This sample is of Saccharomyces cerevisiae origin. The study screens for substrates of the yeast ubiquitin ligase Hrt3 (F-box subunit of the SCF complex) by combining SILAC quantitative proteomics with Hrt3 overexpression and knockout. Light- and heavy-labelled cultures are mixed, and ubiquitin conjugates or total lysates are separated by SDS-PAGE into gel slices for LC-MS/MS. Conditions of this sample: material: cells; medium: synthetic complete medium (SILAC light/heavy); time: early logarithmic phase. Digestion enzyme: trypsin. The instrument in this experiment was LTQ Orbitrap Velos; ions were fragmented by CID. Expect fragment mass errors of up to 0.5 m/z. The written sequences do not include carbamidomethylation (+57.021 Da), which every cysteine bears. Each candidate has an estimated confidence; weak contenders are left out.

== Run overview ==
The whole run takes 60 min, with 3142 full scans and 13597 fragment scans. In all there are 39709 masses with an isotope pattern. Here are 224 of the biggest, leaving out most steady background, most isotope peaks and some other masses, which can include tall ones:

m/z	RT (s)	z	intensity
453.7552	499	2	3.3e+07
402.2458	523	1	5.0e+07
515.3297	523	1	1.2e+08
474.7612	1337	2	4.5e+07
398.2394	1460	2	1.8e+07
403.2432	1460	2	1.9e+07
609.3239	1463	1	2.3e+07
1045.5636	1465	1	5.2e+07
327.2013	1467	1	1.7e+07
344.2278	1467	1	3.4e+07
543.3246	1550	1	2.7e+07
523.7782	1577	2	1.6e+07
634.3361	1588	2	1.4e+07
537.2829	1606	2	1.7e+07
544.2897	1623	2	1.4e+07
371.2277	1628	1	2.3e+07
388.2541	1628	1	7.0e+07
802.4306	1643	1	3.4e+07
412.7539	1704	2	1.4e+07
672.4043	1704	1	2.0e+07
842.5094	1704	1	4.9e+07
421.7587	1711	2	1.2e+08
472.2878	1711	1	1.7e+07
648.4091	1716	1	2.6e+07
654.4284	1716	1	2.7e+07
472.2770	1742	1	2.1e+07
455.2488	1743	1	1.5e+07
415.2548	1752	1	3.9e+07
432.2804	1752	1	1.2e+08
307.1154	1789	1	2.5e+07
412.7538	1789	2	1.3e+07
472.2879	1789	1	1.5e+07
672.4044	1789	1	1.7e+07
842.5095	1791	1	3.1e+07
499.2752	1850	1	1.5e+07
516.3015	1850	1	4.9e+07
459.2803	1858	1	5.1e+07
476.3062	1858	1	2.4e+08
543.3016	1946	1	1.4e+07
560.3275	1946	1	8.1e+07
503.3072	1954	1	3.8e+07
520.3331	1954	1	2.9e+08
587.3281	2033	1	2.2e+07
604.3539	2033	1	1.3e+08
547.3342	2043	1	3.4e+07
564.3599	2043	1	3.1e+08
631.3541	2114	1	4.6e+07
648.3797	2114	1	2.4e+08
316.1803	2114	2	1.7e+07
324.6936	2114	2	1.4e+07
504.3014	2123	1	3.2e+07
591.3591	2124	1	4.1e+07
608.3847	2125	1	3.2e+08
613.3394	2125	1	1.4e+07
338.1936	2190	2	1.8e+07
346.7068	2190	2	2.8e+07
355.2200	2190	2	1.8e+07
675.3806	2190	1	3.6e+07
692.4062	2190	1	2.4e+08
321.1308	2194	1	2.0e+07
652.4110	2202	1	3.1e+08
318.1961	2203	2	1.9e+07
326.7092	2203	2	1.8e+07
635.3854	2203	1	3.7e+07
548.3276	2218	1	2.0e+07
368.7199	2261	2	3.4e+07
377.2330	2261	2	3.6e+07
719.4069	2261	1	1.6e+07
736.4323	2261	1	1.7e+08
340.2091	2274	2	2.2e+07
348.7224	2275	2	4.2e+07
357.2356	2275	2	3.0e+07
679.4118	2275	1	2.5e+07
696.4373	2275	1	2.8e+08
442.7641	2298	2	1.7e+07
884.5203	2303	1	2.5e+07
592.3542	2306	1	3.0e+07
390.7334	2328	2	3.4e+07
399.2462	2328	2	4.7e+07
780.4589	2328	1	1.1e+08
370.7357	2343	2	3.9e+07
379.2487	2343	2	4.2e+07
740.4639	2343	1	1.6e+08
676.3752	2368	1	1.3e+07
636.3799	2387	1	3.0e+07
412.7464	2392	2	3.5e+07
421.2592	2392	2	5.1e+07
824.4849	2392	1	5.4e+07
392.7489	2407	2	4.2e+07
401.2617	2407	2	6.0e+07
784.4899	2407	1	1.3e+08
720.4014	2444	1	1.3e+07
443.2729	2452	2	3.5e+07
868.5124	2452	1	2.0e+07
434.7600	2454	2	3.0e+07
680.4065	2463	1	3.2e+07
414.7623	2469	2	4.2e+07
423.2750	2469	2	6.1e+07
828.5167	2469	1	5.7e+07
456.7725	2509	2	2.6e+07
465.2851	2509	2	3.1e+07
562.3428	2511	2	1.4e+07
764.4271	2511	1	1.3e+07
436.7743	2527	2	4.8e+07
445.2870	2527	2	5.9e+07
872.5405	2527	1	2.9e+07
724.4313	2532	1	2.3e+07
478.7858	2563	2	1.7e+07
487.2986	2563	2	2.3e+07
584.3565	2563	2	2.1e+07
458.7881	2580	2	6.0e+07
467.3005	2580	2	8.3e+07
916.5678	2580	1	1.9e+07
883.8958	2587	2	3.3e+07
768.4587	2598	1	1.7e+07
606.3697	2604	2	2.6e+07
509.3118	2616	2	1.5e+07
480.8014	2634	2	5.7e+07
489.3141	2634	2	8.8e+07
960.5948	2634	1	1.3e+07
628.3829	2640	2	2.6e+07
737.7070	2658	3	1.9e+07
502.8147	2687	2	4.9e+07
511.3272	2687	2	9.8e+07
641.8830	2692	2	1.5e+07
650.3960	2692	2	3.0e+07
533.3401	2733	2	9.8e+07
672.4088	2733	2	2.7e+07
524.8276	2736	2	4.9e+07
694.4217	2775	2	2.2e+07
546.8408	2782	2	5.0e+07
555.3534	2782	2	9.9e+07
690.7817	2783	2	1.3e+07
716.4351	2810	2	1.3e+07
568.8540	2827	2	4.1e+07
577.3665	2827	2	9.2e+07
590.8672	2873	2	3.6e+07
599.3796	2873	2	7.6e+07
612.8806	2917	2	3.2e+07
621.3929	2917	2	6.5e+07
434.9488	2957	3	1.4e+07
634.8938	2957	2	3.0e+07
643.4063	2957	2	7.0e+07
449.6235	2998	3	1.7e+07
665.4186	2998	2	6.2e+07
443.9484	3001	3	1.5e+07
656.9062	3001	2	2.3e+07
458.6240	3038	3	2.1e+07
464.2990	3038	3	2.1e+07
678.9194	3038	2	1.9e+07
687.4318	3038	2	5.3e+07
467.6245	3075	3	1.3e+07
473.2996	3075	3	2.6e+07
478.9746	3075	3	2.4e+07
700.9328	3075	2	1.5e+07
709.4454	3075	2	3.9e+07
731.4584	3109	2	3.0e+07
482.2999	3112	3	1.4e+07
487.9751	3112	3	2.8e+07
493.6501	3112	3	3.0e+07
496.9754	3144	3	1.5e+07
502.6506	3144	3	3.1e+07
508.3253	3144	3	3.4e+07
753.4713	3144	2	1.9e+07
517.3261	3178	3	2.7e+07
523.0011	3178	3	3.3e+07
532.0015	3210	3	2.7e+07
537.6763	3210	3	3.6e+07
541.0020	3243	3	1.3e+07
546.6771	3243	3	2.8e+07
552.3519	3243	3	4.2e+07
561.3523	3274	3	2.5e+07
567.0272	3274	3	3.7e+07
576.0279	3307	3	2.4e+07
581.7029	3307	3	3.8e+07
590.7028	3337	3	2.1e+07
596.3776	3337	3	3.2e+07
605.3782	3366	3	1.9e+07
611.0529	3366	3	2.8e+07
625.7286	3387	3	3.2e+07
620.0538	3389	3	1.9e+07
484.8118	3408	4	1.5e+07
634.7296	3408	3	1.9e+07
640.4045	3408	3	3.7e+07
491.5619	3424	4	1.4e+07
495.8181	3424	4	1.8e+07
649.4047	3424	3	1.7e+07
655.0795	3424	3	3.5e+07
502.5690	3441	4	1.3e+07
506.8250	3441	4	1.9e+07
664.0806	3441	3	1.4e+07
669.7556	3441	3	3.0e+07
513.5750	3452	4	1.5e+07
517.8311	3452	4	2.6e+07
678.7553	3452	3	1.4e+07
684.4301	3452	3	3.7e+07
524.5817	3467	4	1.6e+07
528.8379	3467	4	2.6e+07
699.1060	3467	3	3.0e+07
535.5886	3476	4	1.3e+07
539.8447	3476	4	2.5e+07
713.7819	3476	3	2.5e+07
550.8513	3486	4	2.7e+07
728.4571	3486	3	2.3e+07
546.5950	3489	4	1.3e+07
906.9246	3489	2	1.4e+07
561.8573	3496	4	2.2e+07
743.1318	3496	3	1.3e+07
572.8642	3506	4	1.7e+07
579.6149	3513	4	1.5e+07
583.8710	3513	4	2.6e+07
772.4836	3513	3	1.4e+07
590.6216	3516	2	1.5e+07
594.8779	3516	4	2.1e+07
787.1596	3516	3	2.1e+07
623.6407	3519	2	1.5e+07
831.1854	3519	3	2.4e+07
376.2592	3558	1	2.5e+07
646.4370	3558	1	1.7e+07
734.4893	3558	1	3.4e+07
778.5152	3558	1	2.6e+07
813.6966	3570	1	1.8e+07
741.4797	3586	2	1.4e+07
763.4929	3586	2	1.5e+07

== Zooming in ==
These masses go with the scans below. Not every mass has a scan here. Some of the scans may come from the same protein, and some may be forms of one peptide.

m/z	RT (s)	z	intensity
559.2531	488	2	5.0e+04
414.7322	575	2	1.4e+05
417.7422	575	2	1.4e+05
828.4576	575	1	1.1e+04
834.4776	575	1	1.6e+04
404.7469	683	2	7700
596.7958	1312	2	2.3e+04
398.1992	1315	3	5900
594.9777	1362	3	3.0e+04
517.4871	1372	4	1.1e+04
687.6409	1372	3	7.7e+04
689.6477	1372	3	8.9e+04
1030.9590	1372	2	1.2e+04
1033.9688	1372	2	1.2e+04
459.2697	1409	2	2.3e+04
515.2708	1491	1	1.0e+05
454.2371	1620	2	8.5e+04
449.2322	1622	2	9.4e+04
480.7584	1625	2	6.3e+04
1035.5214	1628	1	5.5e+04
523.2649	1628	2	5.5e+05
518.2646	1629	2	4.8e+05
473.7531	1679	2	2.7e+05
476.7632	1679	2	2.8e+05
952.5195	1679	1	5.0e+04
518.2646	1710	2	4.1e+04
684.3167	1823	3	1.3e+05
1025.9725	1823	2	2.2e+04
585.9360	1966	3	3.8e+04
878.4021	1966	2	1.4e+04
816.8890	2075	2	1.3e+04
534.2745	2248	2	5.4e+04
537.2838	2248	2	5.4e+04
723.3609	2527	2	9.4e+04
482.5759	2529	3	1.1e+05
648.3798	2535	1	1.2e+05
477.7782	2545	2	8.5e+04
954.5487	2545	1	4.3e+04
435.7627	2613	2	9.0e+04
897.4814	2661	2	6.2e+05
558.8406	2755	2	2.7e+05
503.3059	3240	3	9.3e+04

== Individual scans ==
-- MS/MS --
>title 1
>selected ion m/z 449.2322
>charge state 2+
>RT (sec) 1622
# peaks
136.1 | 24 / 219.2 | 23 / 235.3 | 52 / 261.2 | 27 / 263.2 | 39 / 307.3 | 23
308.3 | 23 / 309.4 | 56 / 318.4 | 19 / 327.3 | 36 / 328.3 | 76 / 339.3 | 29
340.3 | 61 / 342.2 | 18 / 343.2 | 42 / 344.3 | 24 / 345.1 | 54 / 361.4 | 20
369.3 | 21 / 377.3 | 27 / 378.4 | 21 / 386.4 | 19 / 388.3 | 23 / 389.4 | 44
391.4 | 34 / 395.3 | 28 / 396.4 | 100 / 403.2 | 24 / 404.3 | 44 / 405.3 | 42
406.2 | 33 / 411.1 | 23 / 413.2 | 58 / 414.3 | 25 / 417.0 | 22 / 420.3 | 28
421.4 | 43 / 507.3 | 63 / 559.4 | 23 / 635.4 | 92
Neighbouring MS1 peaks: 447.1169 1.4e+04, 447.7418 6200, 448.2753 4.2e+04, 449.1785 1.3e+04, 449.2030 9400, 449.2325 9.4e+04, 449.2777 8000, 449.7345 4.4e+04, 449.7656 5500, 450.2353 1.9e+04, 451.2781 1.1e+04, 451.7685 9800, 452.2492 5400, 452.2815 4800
Proposed sequence: none found

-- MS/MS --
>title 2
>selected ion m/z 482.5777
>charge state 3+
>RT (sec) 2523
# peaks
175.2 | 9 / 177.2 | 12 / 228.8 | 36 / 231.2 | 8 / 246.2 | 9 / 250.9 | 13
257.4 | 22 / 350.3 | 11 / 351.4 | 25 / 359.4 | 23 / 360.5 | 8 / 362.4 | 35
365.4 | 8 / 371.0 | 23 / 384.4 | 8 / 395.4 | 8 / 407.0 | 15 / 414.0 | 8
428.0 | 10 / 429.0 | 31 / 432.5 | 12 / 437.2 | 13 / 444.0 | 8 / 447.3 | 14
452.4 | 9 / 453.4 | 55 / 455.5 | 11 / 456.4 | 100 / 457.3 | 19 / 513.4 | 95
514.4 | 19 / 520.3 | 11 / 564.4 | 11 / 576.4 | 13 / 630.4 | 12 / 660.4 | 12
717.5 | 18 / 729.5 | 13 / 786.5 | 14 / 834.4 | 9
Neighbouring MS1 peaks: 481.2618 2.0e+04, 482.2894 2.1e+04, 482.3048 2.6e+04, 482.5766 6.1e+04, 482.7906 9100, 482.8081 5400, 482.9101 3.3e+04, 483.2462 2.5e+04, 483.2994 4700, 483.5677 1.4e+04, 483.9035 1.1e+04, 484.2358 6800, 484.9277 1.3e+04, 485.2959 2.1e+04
Proposed sequence: VN[Deamidated]HDYVGFGPLAR
Estimated probability: 85%
Competing matches: none close
Fragment matches:
175.2 y1
228.8 y4(2+)
246.2 y2
257.4 y5(2+)
359.4 y3 or y7(2+)
365.4 b6(2+)
456.4 y4
457.3 y4 isotope
513.4 y5
514.4 y5 isotope
630.4 b5
660.4 y6
717.5 y7
729.5 b6
786.5 b7

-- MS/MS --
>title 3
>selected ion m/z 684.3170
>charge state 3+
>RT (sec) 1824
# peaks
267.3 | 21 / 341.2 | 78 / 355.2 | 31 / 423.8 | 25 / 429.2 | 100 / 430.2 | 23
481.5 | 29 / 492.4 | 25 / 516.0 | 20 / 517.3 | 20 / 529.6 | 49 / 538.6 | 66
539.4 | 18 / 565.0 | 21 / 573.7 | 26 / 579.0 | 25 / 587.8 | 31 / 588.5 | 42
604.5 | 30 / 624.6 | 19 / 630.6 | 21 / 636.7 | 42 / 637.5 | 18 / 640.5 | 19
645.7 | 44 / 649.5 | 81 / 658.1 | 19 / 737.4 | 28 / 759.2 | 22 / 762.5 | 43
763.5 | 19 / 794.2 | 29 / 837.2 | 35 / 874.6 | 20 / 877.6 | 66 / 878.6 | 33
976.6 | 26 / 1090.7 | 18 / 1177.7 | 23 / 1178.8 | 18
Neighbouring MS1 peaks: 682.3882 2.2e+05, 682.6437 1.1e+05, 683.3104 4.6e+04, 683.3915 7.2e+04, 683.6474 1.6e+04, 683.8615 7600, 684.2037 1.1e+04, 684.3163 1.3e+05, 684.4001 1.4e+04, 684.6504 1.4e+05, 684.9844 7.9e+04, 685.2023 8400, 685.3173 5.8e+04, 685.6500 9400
Proposed sequence: SGPHLNMHSNVDSASSYNK[Label:13C(6)]
Estimated probability: 99%
Competing matches: none close
Fragment matches:
267.3 y2
481.5 b9(2+)
492.4 b5
517.3 y4
529.6 b10-H2O(2+)
538.6 b10(2+)
579.0 b11-H2O(2+)
587.8 b11(2+)
604.5 y5
636.7 y17(3+) or b12-H2O(2+)
645.7 b12(2+)
658.1 y12(2+)
737.4 b7
759.2 b15-H2O(2+)
762.5 y7
763.5 y7 isotope
837.2 y15(2+)
874.6 b8
877.6 y8
878.6 y8 isotope
976.6 y9
1090.7 y10
1177.7 y11
1178.8 y11 isotope

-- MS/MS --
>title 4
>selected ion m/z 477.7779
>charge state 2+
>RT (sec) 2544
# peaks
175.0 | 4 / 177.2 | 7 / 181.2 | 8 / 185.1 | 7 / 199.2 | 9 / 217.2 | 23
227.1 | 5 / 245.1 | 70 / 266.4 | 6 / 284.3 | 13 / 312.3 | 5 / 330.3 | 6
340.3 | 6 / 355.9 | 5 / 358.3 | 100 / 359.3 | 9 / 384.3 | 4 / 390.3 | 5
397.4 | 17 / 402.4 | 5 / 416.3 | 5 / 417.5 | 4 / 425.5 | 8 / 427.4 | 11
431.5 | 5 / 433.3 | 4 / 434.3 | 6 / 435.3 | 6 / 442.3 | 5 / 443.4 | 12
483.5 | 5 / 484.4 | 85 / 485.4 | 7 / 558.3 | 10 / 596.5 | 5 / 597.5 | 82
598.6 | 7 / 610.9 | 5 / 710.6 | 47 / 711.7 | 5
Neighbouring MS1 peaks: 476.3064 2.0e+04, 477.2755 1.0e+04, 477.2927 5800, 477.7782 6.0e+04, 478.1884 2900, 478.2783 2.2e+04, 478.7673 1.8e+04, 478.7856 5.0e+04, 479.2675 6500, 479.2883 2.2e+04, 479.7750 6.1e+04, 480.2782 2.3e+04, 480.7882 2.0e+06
Proposed sequence: DELLSIVR[Label:13C(6)15N(4)]
Estimated probability: 99%
Competing matches: none close
Fragment matches:
185.1 y1
217.2 a2
227.1 b2-H2O
245.1 b2
284.3 y2
330.3 a3
340.3 b3-H2O
355.9 y6(2+)
358.3 b3
359.3 b3 isotope
397.4 y3
443.4 a4
484.4 y4
485.4 y4 isotope
558.3 b5
597.5 y5
598.6 y5 isotope
710.6 y6
711.7 y6 isotope

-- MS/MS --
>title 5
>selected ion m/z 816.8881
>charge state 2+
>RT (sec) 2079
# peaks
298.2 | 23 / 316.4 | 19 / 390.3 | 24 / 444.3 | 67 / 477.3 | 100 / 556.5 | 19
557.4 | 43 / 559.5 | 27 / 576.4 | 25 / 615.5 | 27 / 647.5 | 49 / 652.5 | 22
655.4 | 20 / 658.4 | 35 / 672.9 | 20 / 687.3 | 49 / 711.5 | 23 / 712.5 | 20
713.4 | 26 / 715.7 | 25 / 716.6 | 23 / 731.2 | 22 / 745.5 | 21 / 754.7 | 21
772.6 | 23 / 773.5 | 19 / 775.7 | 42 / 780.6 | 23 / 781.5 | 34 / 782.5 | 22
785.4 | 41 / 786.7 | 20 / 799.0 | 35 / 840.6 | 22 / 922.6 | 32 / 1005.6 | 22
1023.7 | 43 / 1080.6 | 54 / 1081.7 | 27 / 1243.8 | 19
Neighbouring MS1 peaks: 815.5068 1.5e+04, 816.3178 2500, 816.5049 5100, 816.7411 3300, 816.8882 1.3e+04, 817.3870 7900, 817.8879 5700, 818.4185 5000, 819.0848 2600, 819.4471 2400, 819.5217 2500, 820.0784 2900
Proposed sequence: LEM[Oxidation]YGTFQAVNTSR
Estimated probability: 99%
Competing matches: none close
Fragment matches:
390.3 b3
477.3 y4
559.5 y5-NH3
576.4 y5
647.5 y6
711.5 b6
775.7 y7
840.6 b7-H2O
922.6 y8
1005.6 y9-H2O
1023.7 y9
1080.6 y10
1081.7 y10 isotope
1243.8 y11

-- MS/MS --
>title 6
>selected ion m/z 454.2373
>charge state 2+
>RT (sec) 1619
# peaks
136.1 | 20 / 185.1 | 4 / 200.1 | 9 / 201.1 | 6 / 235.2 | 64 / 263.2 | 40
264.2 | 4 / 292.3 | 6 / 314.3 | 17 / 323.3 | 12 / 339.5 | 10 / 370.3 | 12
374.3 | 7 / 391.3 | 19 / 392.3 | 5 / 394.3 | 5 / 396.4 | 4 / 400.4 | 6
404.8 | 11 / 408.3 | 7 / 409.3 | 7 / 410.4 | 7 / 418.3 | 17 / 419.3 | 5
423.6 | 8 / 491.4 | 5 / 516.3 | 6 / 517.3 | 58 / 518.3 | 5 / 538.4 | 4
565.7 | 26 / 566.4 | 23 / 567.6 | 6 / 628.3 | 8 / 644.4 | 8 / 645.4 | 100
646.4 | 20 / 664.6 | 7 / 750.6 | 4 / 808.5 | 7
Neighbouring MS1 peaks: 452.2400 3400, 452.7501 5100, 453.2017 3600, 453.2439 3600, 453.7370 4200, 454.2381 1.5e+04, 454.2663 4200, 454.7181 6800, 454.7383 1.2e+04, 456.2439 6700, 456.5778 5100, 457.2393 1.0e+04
Proposed sequence: VYQFNAR[Label:13C(6)15N(4)]
Estimated probability: 99%
Competing matches: none close
Fragment matches:
136.1 imm Y
185.1 y1
235.2 a2
263.2 b2
323.3 y5(2+)
370.3 y3
374.3 b3-NH3
391.3 b3
392.3 b3 isotope
404.8 y6(2+)
517.3 y4
518.3 y4 isotope
538.4 b4
628.3 y5-NH3
645.4 y5
646.4 y5 isotope
808.5 y6

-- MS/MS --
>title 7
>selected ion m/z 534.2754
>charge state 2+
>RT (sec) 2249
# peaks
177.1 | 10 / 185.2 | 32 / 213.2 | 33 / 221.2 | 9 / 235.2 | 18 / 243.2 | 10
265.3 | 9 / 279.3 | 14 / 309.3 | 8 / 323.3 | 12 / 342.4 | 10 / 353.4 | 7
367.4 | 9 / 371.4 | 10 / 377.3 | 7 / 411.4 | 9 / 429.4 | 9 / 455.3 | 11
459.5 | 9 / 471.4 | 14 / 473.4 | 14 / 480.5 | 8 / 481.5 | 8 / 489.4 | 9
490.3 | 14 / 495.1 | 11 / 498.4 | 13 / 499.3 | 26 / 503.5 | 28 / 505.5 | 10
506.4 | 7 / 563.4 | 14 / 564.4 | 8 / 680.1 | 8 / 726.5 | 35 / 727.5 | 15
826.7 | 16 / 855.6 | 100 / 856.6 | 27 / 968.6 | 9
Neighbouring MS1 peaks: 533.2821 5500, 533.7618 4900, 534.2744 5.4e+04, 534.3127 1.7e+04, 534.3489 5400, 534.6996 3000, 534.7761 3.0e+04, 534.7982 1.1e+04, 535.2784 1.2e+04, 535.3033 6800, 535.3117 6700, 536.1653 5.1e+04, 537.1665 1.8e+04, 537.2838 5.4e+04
Proposed sequence: VLEYWETK
Estimated probability: 99%
Competing matches: none close
Fragment matches:
185.2 a2
213.2 b2
342.4 b3
377.3 y3
505.5 b4
563.4 y4
726.5 y5
727.5 y5 isotope
855.6 y6
856.6 y6 isotope
968.6 y7

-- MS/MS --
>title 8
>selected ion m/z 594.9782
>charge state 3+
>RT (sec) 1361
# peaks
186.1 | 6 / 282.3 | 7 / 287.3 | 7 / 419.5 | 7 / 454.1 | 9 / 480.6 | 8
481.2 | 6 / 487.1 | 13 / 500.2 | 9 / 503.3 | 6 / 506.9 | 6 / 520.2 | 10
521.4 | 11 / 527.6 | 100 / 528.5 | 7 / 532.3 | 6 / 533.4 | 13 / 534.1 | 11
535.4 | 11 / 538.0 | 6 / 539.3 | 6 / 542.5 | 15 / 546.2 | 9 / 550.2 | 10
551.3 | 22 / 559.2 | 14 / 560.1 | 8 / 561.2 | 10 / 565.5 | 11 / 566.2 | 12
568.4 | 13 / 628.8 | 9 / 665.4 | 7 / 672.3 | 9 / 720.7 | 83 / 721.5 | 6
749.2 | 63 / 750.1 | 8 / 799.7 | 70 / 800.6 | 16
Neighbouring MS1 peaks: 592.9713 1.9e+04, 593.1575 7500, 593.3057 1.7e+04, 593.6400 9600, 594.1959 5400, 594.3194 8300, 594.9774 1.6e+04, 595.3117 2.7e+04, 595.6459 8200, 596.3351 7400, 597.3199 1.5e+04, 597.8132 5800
Proposed sequence: ANTGPSATATTHGHINVK[Label:13C(6)]
Estimated probability: 85%
Competing matches: none close
Fragment matches:
186.1 b2
287.3 b3
419.5 y12(3+)
487.1 b11(2+)
506.9 y9(2+)
533.4 y10-H2O(2+) or y16(3+)
542.5 y10(2+)
628.8 y12(2+)
672.3 y13(2+) or a8
720.7 y14(2+)
749.2 y15(2+)
799.7 y16(2+)

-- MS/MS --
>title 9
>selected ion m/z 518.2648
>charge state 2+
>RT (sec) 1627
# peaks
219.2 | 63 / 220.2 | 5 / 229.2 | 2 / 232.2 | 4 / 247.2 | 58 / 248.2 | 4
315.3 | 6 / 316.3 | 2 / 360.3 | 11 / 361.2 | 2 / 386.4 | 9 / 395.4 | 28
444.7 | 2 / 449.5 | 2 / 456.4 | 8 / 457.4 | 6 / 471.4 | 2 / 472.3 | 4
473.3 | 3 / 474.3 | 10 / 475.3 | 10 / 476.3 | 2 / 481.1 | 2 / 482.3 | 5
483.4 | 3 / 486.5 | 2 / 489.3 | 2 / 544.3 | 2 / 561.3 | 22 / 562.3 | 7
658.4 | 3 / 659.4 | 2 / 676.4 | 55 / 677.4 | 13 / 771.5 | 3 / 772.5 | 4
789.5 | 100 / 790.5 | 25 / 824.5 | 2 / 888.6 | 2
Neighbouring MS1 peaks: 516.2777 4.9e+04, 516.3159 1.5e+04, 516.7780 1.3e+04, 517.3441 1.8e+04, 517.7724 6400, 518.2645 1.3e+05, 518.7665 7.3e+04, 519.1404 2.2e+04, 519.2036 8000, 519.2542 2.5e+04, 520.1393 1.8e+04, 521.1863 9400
Proposed sequence: FVIDSNQGR
Estimated probability: 99%
Competing matches: none close
Fragment matches:
219.2 a2
229.2 b2-H2O
232.2 y2
247.2 b2
360.3 y3 or b3
386.4 y7-H2O(2+)
395.4 y7(2+)
474.3 y4
475.3 b4
476.3 b4 isotope
561.3 y5
562.3 b5
676.4 y6
677.4 y6 isotope
771.5 y7-H2O
772.5 y7-NH3
789.5 y7
790.5 y7 isotope
888.6 y8

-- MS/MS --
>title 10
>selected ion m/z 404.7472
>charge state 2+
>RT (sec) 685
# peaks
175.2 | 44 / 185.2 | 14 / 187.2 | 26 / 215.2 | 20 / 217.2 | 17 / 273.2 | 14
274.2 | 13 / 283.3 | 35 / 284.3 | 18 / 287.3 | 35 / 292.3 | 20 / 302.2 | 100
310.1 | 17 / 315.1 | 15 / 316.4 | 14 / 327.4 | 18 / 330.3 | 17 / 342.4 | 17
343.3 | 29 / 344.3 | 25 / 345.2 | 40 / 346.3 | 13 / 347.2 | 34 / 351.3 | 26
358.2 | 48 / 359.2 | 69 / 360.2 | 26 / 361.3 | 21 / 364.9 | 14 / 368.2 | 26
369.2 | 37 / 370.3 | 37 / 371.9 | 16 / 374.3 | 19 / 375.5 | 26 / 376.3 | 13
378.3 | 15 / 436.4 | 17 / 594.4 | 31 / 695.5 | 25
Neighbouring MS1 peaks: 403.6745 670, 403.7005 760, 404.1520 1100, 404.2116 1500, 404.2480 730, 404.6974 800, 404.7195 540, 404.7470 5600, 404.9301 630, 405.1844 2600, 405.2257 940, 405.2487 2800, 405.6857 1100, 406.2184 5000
Proposed sequence: ITQAEIK[Label:13C(6)]
Estimated probability: 25%
Competing matches: none close
Fragment matches:
187.2 a2
215.2 b2
315.1 a3
343.3 b3
378.3 y3-NH3
594.4 y5
695.5 y6

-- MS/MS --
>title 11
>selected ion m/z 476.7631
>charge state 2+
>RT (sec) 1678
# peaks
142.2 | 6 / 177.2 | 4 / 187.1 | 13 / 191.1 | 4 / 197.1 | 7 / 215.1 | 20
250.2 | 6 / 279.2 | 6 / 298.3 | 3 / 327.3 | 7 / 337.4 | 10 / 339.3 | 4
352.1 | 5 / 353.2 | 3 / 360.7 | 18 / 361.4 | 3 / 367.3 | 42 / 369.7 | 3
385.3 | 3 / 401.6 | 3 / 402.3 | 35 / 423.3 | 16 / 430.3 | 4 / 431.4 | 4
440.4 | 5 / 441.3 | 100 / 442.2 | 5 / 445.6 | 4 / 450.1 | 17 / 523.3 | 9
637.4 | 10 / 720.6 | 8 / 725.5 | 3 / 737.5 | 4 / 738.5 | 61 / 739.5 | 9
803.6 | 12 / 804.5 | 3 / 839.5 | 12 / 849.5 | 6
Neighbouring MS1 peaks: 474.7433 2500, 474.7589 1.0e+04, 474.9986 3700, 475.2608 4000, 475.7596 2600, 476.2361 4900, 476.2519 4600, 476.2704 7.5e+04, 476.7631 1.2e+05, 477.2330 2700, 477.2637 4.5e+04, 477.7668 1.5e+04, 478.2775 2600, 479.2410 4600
Proposed sequence: ITTNWSPK[Label:13C(6)]
Estimated probability: 99%
Competing matches: none close
Fragment matches:
187.1 a2
197.1 b2-H2O
215.1 b2
250.2 y2
298.3 b3-H2O
337.4 y3
360.7 y6-H2O(2+)
402.3 a4
430.3 b4
523.3 y4
637.4 y5
720.6 y6-H2O
738.5 y6
739.5 y6 isotope
839.5 y7

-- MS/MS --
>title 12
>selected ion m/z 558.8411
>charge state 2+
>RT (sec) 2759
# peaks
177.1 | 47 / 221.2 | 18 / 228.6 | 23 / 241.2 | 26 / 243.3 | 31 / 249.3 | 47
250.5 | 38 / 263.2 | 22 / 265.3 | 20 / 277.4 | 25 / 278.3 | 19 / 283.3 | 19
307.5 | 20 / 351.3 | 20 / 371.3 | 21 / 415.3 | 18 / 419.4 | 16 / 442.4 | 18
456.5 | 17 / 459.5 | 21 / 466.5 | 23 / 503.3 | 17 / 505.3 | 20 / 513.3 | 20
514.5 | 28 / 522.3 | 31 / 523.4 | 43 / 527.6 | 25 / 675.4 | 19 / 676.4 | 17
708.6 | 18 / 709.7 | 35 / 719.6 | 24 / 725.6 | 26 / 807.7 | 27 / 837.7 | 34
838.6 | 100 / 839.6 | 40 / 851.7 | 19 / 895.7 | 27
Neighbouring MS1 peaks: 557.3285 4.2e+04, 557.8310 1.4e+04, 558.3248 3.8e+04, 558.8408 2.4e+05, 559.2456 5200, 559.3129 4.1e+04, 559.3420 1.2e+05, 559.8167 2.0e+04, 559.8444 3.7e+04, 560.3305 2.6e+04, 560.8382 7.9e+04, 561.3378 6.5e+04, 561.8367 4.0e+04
Proposed sequence: unidentified

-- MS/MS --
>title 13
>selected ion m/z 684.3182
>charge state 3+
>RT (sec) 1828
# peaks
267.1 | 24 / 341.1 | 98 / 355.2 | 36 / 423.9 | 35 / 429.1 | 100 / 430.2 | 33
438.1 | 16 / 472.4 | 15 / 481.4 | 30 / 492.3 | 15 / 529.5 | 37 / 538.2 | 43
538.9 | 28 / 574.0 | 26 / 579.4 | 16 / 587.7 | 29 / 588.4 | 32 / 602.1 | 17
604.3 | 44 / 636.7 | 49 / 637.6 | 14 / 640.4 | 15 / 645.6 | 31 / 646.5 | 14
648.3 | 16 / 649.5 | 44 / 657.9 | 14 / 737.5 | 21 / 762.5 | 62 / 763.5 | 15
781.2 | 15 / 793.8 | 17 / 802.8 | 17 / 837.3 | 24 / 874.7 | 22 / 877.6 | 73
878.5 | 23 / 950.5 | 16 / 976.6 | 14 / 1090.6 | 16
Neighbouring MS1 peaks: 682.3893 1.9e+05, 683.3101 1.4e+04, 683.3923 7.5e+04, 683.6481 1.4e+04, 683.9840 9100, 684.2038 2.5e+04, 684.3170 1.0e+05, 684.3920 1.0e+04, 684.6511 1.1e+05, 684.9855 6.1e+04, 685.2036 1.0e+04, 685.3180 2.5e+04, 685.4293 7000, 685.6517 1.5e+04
Same precursor as scan 3 and at about the same time. The peaks in common include that scan's y2, y5, y7, y8, y9, y10, y12(2+) and y15(2+).
Proposed sequence: SGPHLNMHSNVDSASSYNK[Label:13C(6)]
Estimated probability: 99%
Competing matches: none close
Fragment matches:
267.1 y2
438.1 b8(2+)
472.4 b9-H2O(2+)
481.4 b9(2+)
492.3 b5
529.5 b10-H2O(2+)
538.2 b10(2+)
587.7 b11(2+)
604.3 y5
636.7 y17(3+) or b12-H2O(2+)
645.6 b12(2+)
657.9 y12(2+)
737.5 b7
762.5 y7
763.5 y7 isotope
837.3 y15(2+)
874.7 b8
877.6 y8
878.5 y8 isotope
976.6 y9
1090.6 y10

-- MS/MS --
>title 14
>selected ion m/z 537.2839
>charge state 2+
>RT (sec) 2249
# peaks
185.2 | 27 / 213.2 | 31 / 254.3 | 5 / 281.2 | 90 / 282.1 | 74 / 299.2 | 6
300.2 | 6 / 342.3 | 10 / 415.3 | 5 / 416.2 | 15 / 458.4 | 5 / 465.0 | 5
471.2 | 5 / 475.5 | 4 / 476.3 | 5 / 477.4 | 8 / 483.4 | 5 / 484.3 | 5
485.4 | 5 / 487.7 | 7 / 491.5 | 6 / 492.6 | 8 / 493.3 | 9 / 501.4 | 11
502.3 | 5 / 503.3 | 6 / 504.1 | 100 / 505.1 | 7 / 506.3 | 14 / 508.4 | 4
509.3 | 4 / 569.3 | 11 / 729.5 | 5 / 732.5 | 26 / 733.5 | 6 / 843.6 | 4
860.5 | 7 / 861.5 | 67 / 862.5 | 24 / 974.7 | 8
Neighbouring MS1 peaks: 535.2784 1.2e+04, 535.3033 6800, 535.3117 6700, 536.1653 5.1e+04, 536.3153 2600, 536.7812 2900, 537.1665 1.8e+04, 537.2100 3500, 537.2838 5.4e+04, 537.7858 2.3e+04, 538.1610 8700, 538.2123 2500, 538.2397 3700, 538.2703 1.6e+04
Relative to scan 7, the neutral mass is about 6.02 Da heavier. The peaks in common include scan 7's b2 and b3. Moved by the same mass: scan 7's y4 to 569.3, y5 to 732.5, y6 to 861.5, y7 to 974.7.
Proposed sequence: VLEYWETK[Label:13C(6)]
Estimated probability: 99%
Competing matches: none close
Fragment matches:
185.2 a2
213.2 b2
254.3 y2
342.3 b3
477.4 a4
569.3 y4
732.5 y5
733.5 y5 isotope
843.6 y6-H2O
861.5 y6
862.5 y6 isotope
974.7 y7

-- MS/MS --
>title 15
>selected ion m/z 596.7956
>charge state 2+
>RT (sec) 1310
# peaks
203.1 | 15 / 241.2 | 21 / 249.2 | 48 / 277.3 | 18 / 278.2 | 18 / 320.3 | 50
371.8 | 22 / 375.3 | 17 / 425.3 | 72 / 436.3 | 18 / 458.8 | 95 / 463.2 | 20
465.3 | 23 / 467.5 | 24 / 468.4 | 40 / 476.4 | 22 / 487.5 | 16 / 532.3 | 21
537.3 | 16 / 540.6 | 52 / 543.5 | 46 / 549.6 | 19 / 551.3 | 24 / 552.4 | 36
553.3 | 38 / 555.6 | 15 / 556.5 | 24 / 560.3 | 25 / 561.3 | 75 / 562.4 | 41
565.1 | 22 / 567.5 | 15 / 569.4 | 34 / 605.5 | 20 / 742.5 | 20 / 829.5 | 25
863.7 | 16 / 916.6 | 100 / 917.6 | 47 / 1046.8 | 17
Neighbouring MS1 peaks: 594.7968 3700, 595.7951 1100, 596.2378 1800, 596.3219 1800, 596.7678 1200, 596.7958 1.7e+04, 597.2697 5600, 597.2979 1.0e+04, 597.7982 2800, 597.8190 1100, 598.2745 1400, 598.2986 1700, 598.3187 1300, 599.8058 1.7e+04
Proposed sequence: LYSSHESIEK
Estimated probability: 99%
Competing matches: none close
Fragment matches:
249.2 a2
277.3 b2
371.8 y6(2+)
458.8 y8(2+)
476.4 y4
540.6 y9(2+)
605.5 y5
742.5 y6
829.5 y7
916.6 y8
1046.8 b9

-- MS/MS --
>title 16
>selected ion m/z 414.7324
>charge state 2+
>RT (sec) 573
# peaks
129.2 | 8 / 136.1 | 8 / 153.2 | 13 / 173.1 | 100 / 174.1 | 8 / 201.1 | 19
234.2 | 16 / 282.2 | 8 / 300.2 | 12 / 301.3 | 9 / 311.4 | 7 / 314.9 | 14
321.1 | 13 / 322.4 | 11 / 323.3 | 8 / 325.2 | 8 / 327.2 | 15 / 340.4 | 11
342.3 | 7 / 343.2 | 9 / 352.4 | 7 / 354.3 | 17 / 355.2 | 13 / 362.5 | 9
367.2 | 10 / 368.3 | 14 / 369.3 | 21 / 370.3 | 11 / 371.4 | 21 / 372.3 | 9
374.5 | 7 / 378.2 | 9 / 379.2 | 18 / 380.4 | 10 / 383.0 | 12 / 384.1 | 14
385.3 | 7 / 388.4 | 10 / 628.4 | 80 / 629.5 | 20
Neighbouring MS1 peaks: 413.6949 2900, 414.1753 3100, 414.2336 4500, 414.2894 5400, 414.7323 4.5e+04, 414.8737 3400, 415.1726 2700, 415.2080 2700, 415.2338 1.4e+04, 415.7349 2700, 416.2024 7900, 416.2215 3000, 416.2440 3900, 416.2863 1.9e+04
Proposed sequence: SLGSHISK
Estimated probability: 85%
Competing matches: none close
Fragment matches:
129.2 y1-H2O
173.1 a2
201.1 b2
234.2 y2
314.9 y6(2+)
327.2 b4-H2O
371.4 y7(2+)
628.4 y6
629.5 y6 isotope

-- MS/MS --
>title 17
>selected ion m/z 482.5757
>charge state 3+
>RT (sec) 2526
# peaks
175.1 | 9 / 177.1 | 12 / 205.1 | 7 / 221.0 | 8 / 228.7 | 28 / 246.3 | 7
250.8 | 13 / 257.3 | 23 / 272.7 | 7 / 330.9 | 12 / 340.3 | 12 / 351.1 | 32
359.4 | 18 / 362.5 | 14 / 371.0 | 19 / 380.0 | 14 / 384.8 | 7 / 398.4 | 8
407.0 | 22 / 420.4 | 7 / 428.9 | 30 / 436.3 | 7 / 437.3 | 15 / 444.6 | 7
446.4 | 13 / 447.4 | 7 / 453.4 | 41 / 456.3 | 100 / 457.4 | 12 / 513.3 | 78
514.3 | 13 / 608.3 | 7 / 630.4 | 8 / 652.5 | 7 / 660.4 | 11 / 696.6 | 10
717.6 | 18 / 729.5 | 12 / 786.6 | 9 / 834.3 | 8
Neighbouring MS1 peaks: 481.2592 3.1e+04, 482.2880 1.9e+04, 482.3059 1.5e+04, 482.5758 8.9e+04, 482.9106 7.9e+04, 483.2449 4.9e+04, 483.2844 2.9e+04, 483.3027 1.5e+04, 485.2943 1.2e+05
The same precursor as scan 2 and at about the same time. Recurring here: scan 2's y1, y2, y4, y4(2+), y5, y5(2+), y6 and y7.
Proposed sequence: VN[Deamidated]HDYVGFGPLAR
Estimated probability: 85%
Competing matches: none close
Fragment matches:
175.1 y1
228.7 y4(2+)
246.3 y2
257.3 y5(2+)
330.9 y6(2+)
359.4 y3 or y7(2+)
384.8 b7-H2O(2+)
456.3 y4
457.4 y4 isotope
513.3 y5
514.3 y5 isotope
630.4 b5
660.4 y6
717.6 y7
729.5 b6

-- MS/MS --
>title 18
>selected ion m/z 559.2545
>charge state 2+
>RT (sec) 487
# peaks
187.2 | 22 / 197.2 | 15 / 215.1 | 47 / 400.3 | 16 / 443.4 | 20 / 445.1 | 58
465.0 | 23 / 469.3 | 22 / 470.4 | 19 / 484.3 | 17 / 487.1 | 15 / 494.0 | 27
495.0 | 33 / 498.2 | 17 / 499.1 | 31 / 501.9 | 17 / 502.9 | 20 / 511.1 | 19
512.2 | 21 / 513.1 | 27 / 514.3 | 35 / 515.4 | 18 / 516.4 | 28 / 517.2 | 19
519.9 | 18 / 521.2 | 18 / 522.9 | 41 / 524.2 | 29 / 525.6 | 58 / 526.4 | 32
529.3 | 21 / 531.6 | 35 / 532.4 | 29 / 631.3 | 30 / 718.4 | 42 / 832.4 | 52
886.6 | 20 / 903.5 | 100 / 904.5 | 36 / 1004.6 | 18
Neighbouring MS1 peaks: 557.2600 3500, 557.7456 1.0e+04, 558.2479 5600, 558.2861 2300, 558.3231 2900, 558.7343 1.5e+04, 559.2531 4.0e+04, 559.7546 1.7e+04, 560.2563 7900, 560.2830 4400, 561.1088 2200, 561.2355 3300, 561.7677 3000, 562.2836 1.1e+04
Proposed sequence: ITANSDDSER[Label:13C(6)15N(4)]
Estimated probability: 99%
Competing matches: none close
Fragment matches:
187.2 a2
197.2 b2-H2O
215.1 b2
400.3 b4
443.4 y8-H2O(2+)
469.3 b5-H2O
502.9 y9(2+)
516.4 y4
631.3 y5
718.4 y6
832.4 y7
903.5 y8
904.5 y8 isotope
1004.6 y9

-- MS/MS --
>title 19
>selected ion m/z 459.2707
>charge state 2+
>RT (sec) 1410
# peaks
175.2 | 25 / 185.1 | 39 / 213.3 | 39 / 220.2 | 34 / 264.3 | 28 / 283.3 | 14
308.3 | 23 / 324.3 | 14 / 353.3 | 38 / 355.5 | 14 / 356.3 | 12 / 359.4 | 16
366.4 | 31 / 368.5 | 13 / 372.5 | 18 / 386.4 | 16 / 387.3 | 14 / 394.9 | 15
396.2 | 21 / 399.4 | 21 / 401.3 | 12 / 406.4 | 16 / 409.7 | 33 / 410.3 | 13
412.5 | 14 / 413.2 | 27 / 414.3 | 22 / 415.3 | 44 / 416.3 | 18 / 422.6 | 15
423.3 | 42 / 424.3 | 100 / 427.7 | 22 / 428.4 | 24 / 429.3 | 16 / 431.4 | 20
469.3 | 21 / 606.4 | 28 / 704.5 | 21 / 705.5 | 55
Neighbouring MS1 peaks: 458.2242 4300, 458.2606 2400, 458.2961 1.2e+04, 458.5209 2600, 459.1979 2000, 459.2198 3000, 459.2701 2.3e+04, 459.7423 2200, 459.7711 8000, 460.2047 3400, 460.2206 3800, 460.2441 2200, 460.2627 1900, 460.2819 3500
Proposed sequence: VLVHMGQK[Label:13C(6)]
Estimated probability: 98%
Competing matches: none close
Fragment matches:
185.1 a2
213.3 b2
264.3 y2-NH3
353.3 y6(2+)
431.4 b4-H2O
469.3 y4
606.4 y5
705.5 y6

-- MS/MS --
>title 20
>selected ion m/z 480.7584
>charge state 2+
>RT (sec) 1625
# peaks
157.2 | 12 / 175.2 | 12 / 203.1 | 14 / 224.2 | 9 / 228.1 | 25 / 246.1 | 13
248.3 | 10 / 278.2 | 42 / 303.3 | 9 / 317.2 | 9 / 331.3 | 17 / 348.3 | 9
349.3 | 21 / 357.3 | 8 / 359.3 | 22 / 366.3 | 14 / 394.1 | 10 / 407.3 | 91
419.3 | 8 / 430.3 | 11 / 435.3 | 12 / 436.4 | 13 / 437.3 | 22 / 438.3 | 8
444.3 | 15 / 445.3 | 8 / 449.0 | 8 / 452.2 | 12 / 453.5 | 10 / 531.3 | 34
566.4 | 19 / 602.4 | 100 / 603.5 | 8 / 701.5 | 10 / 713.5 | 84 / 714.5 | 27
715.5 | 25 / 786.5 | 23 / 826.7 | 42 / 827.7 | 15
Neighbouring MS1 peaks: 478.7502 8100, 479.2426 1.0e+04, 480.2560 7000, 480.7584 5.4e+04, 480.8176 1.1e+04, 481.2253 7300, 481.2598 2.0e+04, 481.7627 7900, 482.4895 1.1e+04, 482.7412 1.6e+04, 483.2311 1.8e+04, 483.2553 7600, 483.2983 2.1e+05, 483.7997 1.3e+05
Proposed sequence: SSAIASSFGK[Label:13C(6)]
Estimated probability: 99%
Competing matches: none close
Fragment matches:
157.2 b2-H2O
175.2 b2
228.1 b3-H2O
246.1 b3
331.3 a4
357.3 y3
359.3 b4
430.3 b5
437.3 y9(2+)
444.3 y4
531.3 y5
602.4 y6
603.5 y6 isotope
715.5 y7
786.5 y8

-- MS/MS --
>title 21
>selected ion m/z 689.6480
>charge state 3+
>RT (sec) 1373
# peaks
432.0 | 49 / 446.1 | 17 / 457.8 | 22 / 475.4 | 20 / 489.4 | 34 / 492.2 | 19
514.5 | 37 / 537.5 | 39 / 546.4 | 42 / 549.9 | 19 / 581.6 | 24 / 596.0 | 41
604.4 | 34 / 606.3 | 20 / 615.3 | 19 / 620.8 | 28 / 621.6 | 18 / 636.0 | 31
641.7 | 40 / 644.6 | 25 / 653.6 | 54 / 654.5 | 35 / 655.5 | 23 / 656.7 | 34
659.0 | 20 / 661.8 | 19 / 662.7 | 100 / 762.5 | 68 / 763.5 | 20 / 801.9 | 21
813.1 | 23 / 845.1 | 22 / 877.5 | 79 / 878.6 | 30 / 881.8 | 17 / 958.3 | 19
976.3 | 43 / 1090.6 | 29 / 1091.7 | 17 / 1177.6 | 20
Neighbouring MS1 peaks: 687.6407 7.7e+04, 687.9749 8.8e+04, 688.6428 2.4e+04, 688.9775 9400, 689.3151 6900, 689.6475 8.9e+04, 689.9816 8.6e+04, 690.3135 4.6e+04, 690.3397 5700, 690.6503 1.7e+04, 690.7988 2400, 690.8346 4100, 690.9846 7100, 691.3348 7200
Relative to scan 13, the neutral mass is about 15.99 Da heavier. Shared peaks include that scan's y5, y7, y8 and y10. Moved by the same mass, divided by the ion's charge: scan 13's b8(2+) to 446.1, b9(2+) to 489.4, b11(2+) to 596.0, b12(2+) to 653.6, y15(2+) to 845.1.
Proposed sequence: SGPHLNM[Oxidation]HSNVDSASSYNK[Label:13C(6)]
Estimated probability: 95%
Competing matches: none close
Fragment matches:
446.1 b8(2+)
489.4 b9(2+)
596.0 b11(2+)
604.4 y5
606.3 b6
641.7 y17(3+)
653.6 b12(2+)
762.5 y7
763.5 y7 isotope
845.1 y15(2+)
877.5 y8
878.6 y8 isotope
958.3 b18(2+)
1090.6 y10
1091.7 y10 isotope
1177.6 y11

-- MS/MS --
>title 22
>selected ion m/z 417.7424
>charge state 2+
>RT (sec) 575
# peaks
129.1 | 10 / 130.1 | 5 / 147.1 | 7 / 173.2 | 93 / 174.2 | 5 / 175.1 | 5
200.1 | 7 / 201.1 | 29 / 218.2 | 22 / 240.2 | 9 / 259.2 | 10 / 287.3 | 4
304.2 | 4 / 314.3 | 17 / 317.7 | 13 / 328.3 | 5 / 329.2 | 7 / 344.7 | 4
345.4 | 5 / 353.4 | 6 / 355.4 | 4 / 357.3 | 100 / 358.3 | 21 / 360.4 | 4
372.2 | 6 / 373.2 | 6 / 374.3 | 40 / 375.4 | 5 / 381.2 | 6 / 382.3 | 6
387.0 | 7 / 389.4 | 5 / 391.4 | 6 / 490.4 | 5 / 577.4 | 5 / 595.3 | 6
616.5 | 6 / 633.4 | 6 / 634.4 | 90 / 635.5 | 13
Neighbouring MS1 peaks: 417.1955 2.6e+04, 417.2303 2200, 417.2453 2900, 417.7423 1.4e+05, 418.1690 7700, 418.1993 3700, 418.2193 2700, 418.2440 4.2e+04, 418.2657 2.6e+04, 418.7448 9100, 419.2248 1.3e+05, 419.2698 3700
Against scan 16, this peptide measures about 6.02 Da heavier. The peaks in common include that scan's b2. Shifted by that mass, divided by the ion's charge: scan 16's y6 to 634.4, y6(2+) to 317.7, y7(2+) to 374.3.
Proposed sequence: SLGSHISK[Label:13C(6)]
Estimated probability: 99%
Competing matches: none close
Fragment matches:
173.2 a2
201.1 b2
240.2 y2 or b3-H2O
317.7 y6(2+)
345.4 b4
353.4 y3
374.3 y7(2+)
490.4 y4
595.3 b6
616.5 y6-H2O
634.4 y6
635.5 y6 isotope

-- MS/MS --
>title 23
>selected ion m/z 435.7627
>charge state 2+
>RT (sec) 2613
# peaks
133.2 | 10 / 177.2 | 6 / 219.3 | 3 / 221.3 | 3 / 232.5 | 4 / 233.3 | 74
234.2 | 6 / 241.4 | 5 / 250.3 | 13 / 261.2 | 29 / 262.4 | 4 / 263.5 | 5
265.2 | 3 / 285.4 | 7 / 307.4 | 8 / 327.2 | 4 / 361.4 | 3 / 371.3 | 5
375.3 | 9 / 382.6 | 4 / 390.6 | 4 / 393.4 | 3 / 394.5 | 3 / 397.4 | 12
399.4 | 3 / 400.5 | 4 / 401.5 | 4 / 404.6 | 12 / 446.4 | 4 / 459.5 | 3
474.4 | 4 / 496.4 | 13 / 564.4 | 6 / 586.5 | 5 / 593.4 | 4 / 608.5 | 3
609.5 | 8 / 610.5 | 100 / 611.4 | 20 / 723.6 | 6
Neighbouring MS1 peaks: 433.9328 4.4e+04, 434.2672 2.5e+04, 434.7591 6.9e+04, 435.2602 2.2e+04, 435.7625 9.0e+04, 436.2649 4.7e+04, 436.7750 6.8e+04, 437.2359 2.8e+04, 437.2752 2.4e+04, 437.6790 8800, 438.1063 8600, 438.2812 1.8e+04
Proposed sequence: IFNVHIK
Estimated probability: 95%
Competing matches: none close
Fragment matches:
233.3 a2
261.2 b2
375.3 b3
397.4 y3
446.4 a4
474.4 b4
496.4 y4
610.5 y5
611.4 b5

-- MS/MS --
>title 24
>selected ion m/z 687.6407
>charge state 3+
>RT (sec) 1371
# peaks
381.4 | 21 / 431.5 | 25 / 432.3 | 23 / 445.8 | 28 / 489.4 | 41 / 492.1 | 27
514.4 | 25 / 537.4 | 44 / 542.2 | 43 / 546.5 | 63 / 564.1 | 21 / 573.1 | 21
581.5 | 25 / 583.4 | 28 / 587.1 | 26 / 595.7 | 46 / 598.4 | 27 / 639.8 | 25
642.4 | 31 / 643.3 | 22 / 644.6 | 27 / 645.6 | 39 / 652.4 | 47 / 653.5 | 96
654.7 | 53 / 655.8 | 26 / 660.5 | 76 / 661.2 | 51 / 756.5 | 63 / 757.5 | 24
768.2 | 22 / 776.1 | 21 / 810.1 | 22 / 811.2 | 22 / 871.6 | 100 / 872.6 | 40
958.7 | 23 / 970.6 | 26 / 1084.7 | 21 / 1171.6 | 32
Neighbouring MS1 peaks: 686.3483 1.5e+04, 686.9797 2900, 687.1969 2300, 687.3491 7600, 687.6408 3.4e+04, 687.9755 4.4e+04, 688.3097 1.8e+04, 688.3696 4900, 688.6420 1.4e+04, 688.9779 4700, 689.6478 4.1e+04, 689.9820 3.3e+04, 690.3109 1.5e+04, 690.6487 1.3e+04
Against scan 21, the neutral mass is about 6.02 Da lighter. Recurring here: scan 21's b8(2+), b9(2+) and b12(2+). Moved by the same mass: scan 21's y5 to 598.4, y7 to 756.5, y8 to 871.6, y10 to 1084.7, y11 to 1171.6.
Proposed sequence: SGPHLNM[Oxidation]HSNVDSASSYNK
Estimated probability: 98%
Competing matches: none close
Fragment matches:
445.8 b8(2+)
489.4 b9(2+)
537.4 b10-H2O(2+)
546.5 b10(2+)
598.4 y5
644.6 b12-H2O(2+)
653.5 b12(2+)
756.5 y7
757.5 y7 isotope
776.1 b15(2+)
871.6 y8
872.6 y8 isotope
970.6 y9
1084.7 y10
1171.6 y11

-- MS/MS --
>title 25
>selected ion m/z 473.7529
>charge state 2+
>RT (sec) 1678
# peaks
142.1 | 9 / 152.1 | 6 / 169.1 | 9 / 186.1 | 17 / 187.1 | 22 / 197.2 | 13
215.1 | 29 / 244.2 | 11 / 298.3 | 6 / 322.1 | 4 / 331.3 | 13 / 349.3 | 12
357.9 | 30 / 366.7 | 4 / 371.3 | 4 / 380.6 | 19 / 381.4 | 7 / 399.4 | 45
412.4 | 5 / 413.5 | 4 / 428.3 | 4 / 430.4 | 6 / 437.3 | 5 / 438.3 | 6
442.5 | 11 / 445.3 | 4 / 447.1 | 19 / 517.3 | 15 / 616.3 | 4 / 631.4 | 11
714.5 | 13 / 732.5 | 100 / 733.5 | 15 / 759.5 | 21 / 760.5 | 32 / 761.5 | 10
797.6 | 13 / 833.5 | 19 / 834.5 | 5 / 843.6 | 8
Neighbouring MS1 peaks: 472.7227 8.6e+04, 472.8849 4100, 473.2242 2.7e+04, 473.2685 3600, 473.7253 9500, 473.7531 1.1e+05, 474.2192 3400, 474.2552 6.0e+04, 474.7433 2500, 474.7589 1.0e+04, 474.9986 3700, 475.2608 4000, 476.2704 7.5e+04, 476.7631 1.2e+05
Compared with scan 11, the neutral mass is about 6.02 Da lighter. Shared peaks include scan 11's b2 and b4. Moved by the same mass: that scan's y2 to 244.2, y3 to 331.3, y4 to 517.3, y5 to 631.4, y6 to 732.5.
Proposed sequence: ITTNWSPK
Estimated probability: 99%
Competing matches: none close
Fragment matches:
187.1 a2
197.2 b2-H2O
215.1 b2
244.2 y2
298.3 b3-H2O
331.3 y3
357.9 y6-H2O(2+)
366.7 y6(2+)
412.4 b4-H2O
430.4 b4
517.3 y4
616.3 b5
631.4 y5
714.5 y6-H2O
732.5 y6
733.5 y6 isotope
833.5 y7
834.5 y7 isotope

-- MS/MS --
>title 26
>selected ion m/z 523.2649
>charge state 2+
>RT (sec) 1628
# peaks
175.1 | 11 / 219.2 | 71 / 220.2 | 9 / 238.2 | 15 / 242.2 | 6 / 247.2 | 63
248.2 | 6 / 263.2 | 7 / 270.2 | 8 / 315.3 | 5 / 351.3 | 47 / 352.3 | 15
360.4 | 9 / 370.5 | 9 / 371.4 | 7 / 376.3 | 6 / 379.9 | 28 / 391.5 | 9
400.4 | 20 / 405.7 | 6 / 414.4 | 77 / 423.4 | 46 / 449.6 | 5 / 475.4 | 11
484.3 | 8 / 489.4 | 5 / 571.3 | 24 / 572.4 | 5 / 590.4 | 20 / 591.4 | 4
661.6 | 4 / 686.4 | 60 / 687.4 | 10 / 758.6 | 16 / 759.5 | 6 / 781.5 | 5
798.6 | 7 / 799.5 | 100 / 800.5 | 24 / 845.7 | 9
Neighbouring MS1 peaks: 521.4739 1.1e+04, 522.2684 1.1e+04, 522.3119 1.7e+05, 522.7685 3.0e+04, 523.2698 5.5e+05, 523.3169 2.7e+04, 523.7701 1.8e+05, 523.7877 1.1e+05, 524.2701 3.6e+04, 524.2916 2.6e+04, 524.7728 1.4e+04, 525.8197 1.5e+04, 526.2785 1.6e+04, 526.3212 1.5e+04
Compared with scan 9, the neutral mass is about 10.00 Da heavier. Shared peaks include that scan's b2 and b4. Shifted by that mass: scan 9's y2 to 242.2, y4 to 484.3, y5 to 571.3, y6 to 686.4, y7 to 799.5.
Proposed sequence: FVIDSNQGR[Label:13C(6)15N(4)]
Estimated probability: 90%
Competing matches: none close
Fragment matches:
219.2 a2
242.2 y2
247.2 b2
360.4 b3
370.5 y3
391.5 y7-H2O(2+)
400.4 y7(2+)
475.4 b4
484.3 y4
571.3 y5
572.4 y5 isotope
686.4 y6
687.4 y6 isotope
781.5 y7-H2O
799.5 y7
800.5 y7 isotope

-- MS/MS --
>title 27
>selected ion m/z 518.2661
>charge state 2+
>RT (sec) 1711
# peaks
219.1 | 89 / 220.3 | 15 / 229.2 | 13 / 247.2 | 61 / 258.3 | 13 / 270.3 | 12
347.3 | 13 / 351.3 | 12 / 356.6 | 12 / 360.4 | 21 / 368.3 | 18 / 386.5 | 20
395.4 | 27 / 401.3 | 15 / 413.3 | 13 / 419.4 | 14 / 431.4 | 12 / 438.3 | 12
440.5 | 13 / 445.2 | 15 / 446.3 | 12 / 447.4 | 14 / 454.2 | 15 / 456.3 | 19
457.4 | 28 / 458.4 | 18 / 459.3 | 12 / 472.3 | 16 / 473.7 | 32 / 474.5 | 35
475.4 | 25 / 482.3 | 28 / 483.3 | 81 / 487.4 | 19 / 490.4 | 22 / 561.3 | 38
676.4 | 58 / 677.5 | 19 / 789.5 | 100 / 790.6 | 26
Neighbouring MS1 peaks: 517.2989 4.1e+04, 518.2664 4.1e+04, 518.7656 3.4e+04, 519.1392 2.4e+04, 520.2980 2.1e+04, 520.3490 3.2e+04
The same precursor as scan 9. Shared peaks include that scan's b2, y4, y5, y6, y7 and y7(2+).
Proposed sequence: FVIDSNQGR
Estimated probability: 99%
Competing matches: none close
Fragment matches:
219.1 a2
229.2 b2-H2O
247.2 b2
360.4 y3 or b3
395.4 y7(2+)
474.5 y4
561.3 y5
676.4 y6
677.5 y6 isotope
789.5 y7
790.6 y7 isotope

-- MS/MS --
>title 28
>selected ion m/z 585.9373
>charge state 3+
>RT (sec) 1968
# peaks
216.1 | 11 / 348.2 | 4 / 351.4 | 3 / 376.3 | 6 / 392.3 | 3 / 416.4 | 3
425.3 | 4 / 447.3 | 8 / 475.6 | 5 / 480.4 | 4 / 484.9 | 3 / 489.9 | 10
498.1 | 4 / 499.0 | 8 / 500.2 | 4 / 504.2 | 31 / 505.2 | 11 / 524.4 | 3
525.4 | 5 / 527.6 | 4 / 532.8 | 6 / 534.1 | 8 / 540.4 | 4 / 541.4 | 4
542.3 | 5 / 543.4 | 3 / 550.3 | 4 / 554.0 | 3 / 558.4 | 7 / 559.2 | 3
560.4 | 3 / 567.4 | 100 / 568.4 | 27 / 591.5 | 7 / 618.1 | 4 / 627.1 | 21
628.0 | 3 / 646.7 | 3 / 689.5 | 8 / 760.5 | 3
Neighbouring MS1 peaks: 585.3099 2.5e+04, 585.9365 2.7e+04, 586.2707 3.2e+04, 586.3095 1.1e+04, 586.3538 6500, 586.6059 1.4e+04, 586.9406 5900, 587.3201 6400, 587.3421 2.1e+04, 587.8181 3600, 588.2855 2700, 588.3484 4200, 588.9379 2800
Proposed sequence: [Gln->pyro-Glu]-QHTQHFSFANAGASNR
Estimated probability: 99%
Competing matches: none close
Fragment matches:
376.3 y3
447.3 y4
489.9 b8-H2O(2+) or b14(3+)
499.0 b8(2+)
504.2 y5
505.2 y5 isotope
627.1 b11(2+)
689.5 y7
760.5 y8

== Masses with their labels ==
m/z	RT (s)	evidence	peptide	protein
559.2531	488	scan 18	ITANSDDSER[Label:13C(6)15N(4)]	AGE1
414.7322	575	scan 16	SLGSHISK	AGE1
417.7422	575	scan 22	SLGSHISK[Label:13C(6)]	AGE1
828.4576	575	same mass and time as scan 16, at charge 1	SLGSHISK	AGE1
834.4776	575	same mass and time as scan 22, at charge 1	SLGSHISK[Label:13C(6)]	AGE1
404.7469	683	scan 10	ITQAEIK[Label:13C(6)] (only a guess)	SQT1, if the peptide is right
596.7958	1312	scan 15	LYSSHESIEK	CAB1
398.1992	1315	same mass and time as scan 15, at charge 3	LYSSHESIEK	CAB1
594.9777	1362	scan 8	ANTGPSATATTHGHINVK[Label:13C(6)]	HBT1
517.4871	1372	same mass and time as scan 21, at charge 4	SGPHLNM[Oxidation]HSNVDSASSYNK[Label:13C(6)]	AGE1
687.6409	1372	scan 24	SGPHLNM[Oxidation]HSNVDSASSYNK	AGE1
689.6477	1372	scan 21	SGPHLNM[Oxidation]HSNVDSASSYNK[Label:13C(6)]	AGE1
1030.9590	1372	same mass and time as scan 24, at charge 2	SGPHLNM[Oxidation]HSNVDSASSYNK	AGE1
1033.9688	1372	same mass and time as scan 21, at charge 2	SGPHLNM[Oxidation]HSNVDSASSYNK[Label:13C(6)]	AGE1
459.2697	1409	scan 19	VLVHMGQK[Label:13C(6)]	SQT1
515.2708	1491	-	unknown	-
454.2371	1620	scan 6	VYQFNAR[Label:13C(6)15N(4)]	SQT1
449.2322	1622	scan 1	unknown	-
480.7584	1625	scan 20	SSAIASSFGK[Label:13C(6)]	CAB1
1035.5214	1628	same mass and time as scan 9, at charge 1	FVIDSNQGR	AGE1
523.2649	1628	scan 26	FVIDSNQGR[Label:13C(6)15N(4)]	AGE1
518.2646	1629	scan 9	FVIDSNQGR	AGE1
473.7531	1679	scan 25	ITTNWSPK	AGE1
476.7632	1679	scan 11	ITTNWSPK[Label:13C(6)]	AGE1
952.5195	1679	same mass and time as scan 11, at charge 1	ITTNWSPK[Label:13C(6)]	AGE1
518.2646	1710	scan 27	FVIDSNQGR	AGE1
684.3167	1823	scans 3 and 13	SGPHLNMHSNVDSASSYNK[Label:13C(6)]	AGE1
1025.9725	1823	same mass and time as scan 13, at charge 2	SGPHLNMHSNVDSASSYNK[Label:13C(6)]	AGE1
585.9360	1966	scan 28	[Gln->pyro-Glu]-QHTQHFSFANAGASNR	AGE1
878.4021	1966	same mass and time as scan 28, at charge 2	[Gln->pyro-Glu]-QHTQHFSFANAGASNR	AGE1
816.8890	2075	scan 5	LEM[Oxidation]YGTFQAVNTSR	AGE1
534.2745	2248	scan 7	VLEYWETK	AGE1
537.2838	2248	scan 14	VLEYWETK[Label:13C(6)]	AGE1
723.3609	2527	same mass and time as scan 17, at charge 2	VN[Deamidated]HDYVGFGPLAR	Protease 1 (P15636) of Achromobacter lyticus, a contaminant
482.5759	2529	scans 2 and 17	VN[Deamidated]HDYVGFGPLAR	Protease 1 (P15636) of Achromobacter lyticus, a contaminant
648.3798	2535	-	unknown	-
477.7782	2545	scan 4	DELLSIVR[Label:13C(6)15N(4)]	AGE1
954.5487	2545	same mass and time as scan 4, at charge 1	DELLSIVR[Label:13C(6)15N(4)]	AGE1
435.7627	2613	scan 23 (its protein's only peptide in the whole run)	IFNVHIK	TSR1 (rests on one peptide)
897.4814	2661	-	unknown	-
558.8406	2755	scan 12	unknown	-
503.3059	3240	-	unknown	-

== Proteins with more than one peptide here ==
- Scans 3, 4, 5, 7, 9, 11, 13, 14, 16, 18, 21, 22, 24, 25, 26, 27 and 28: 9 peptides of ADP-ribosylation factor GTPase-activating protein effector protein 1 (AGE1, Q04412). These scans cover residues 154-177, 216-223, 266-275, 288-296, 380-409 and 412-430 of its 482 residues.
- Scans 6 and 19: 2 peptides of Ribosome assembly protein SQT1 (SQT1, P35184). These scans cover residues 133-140 and 374-380 of its 431 residues. Scan 10 may belong here too.
- Scans 15 and 20: 2 peptides of Pantothenate kinase CAB1 (CAB1, Q04430). These scans cover residues 231-240 and 259-268 of its 367 residues.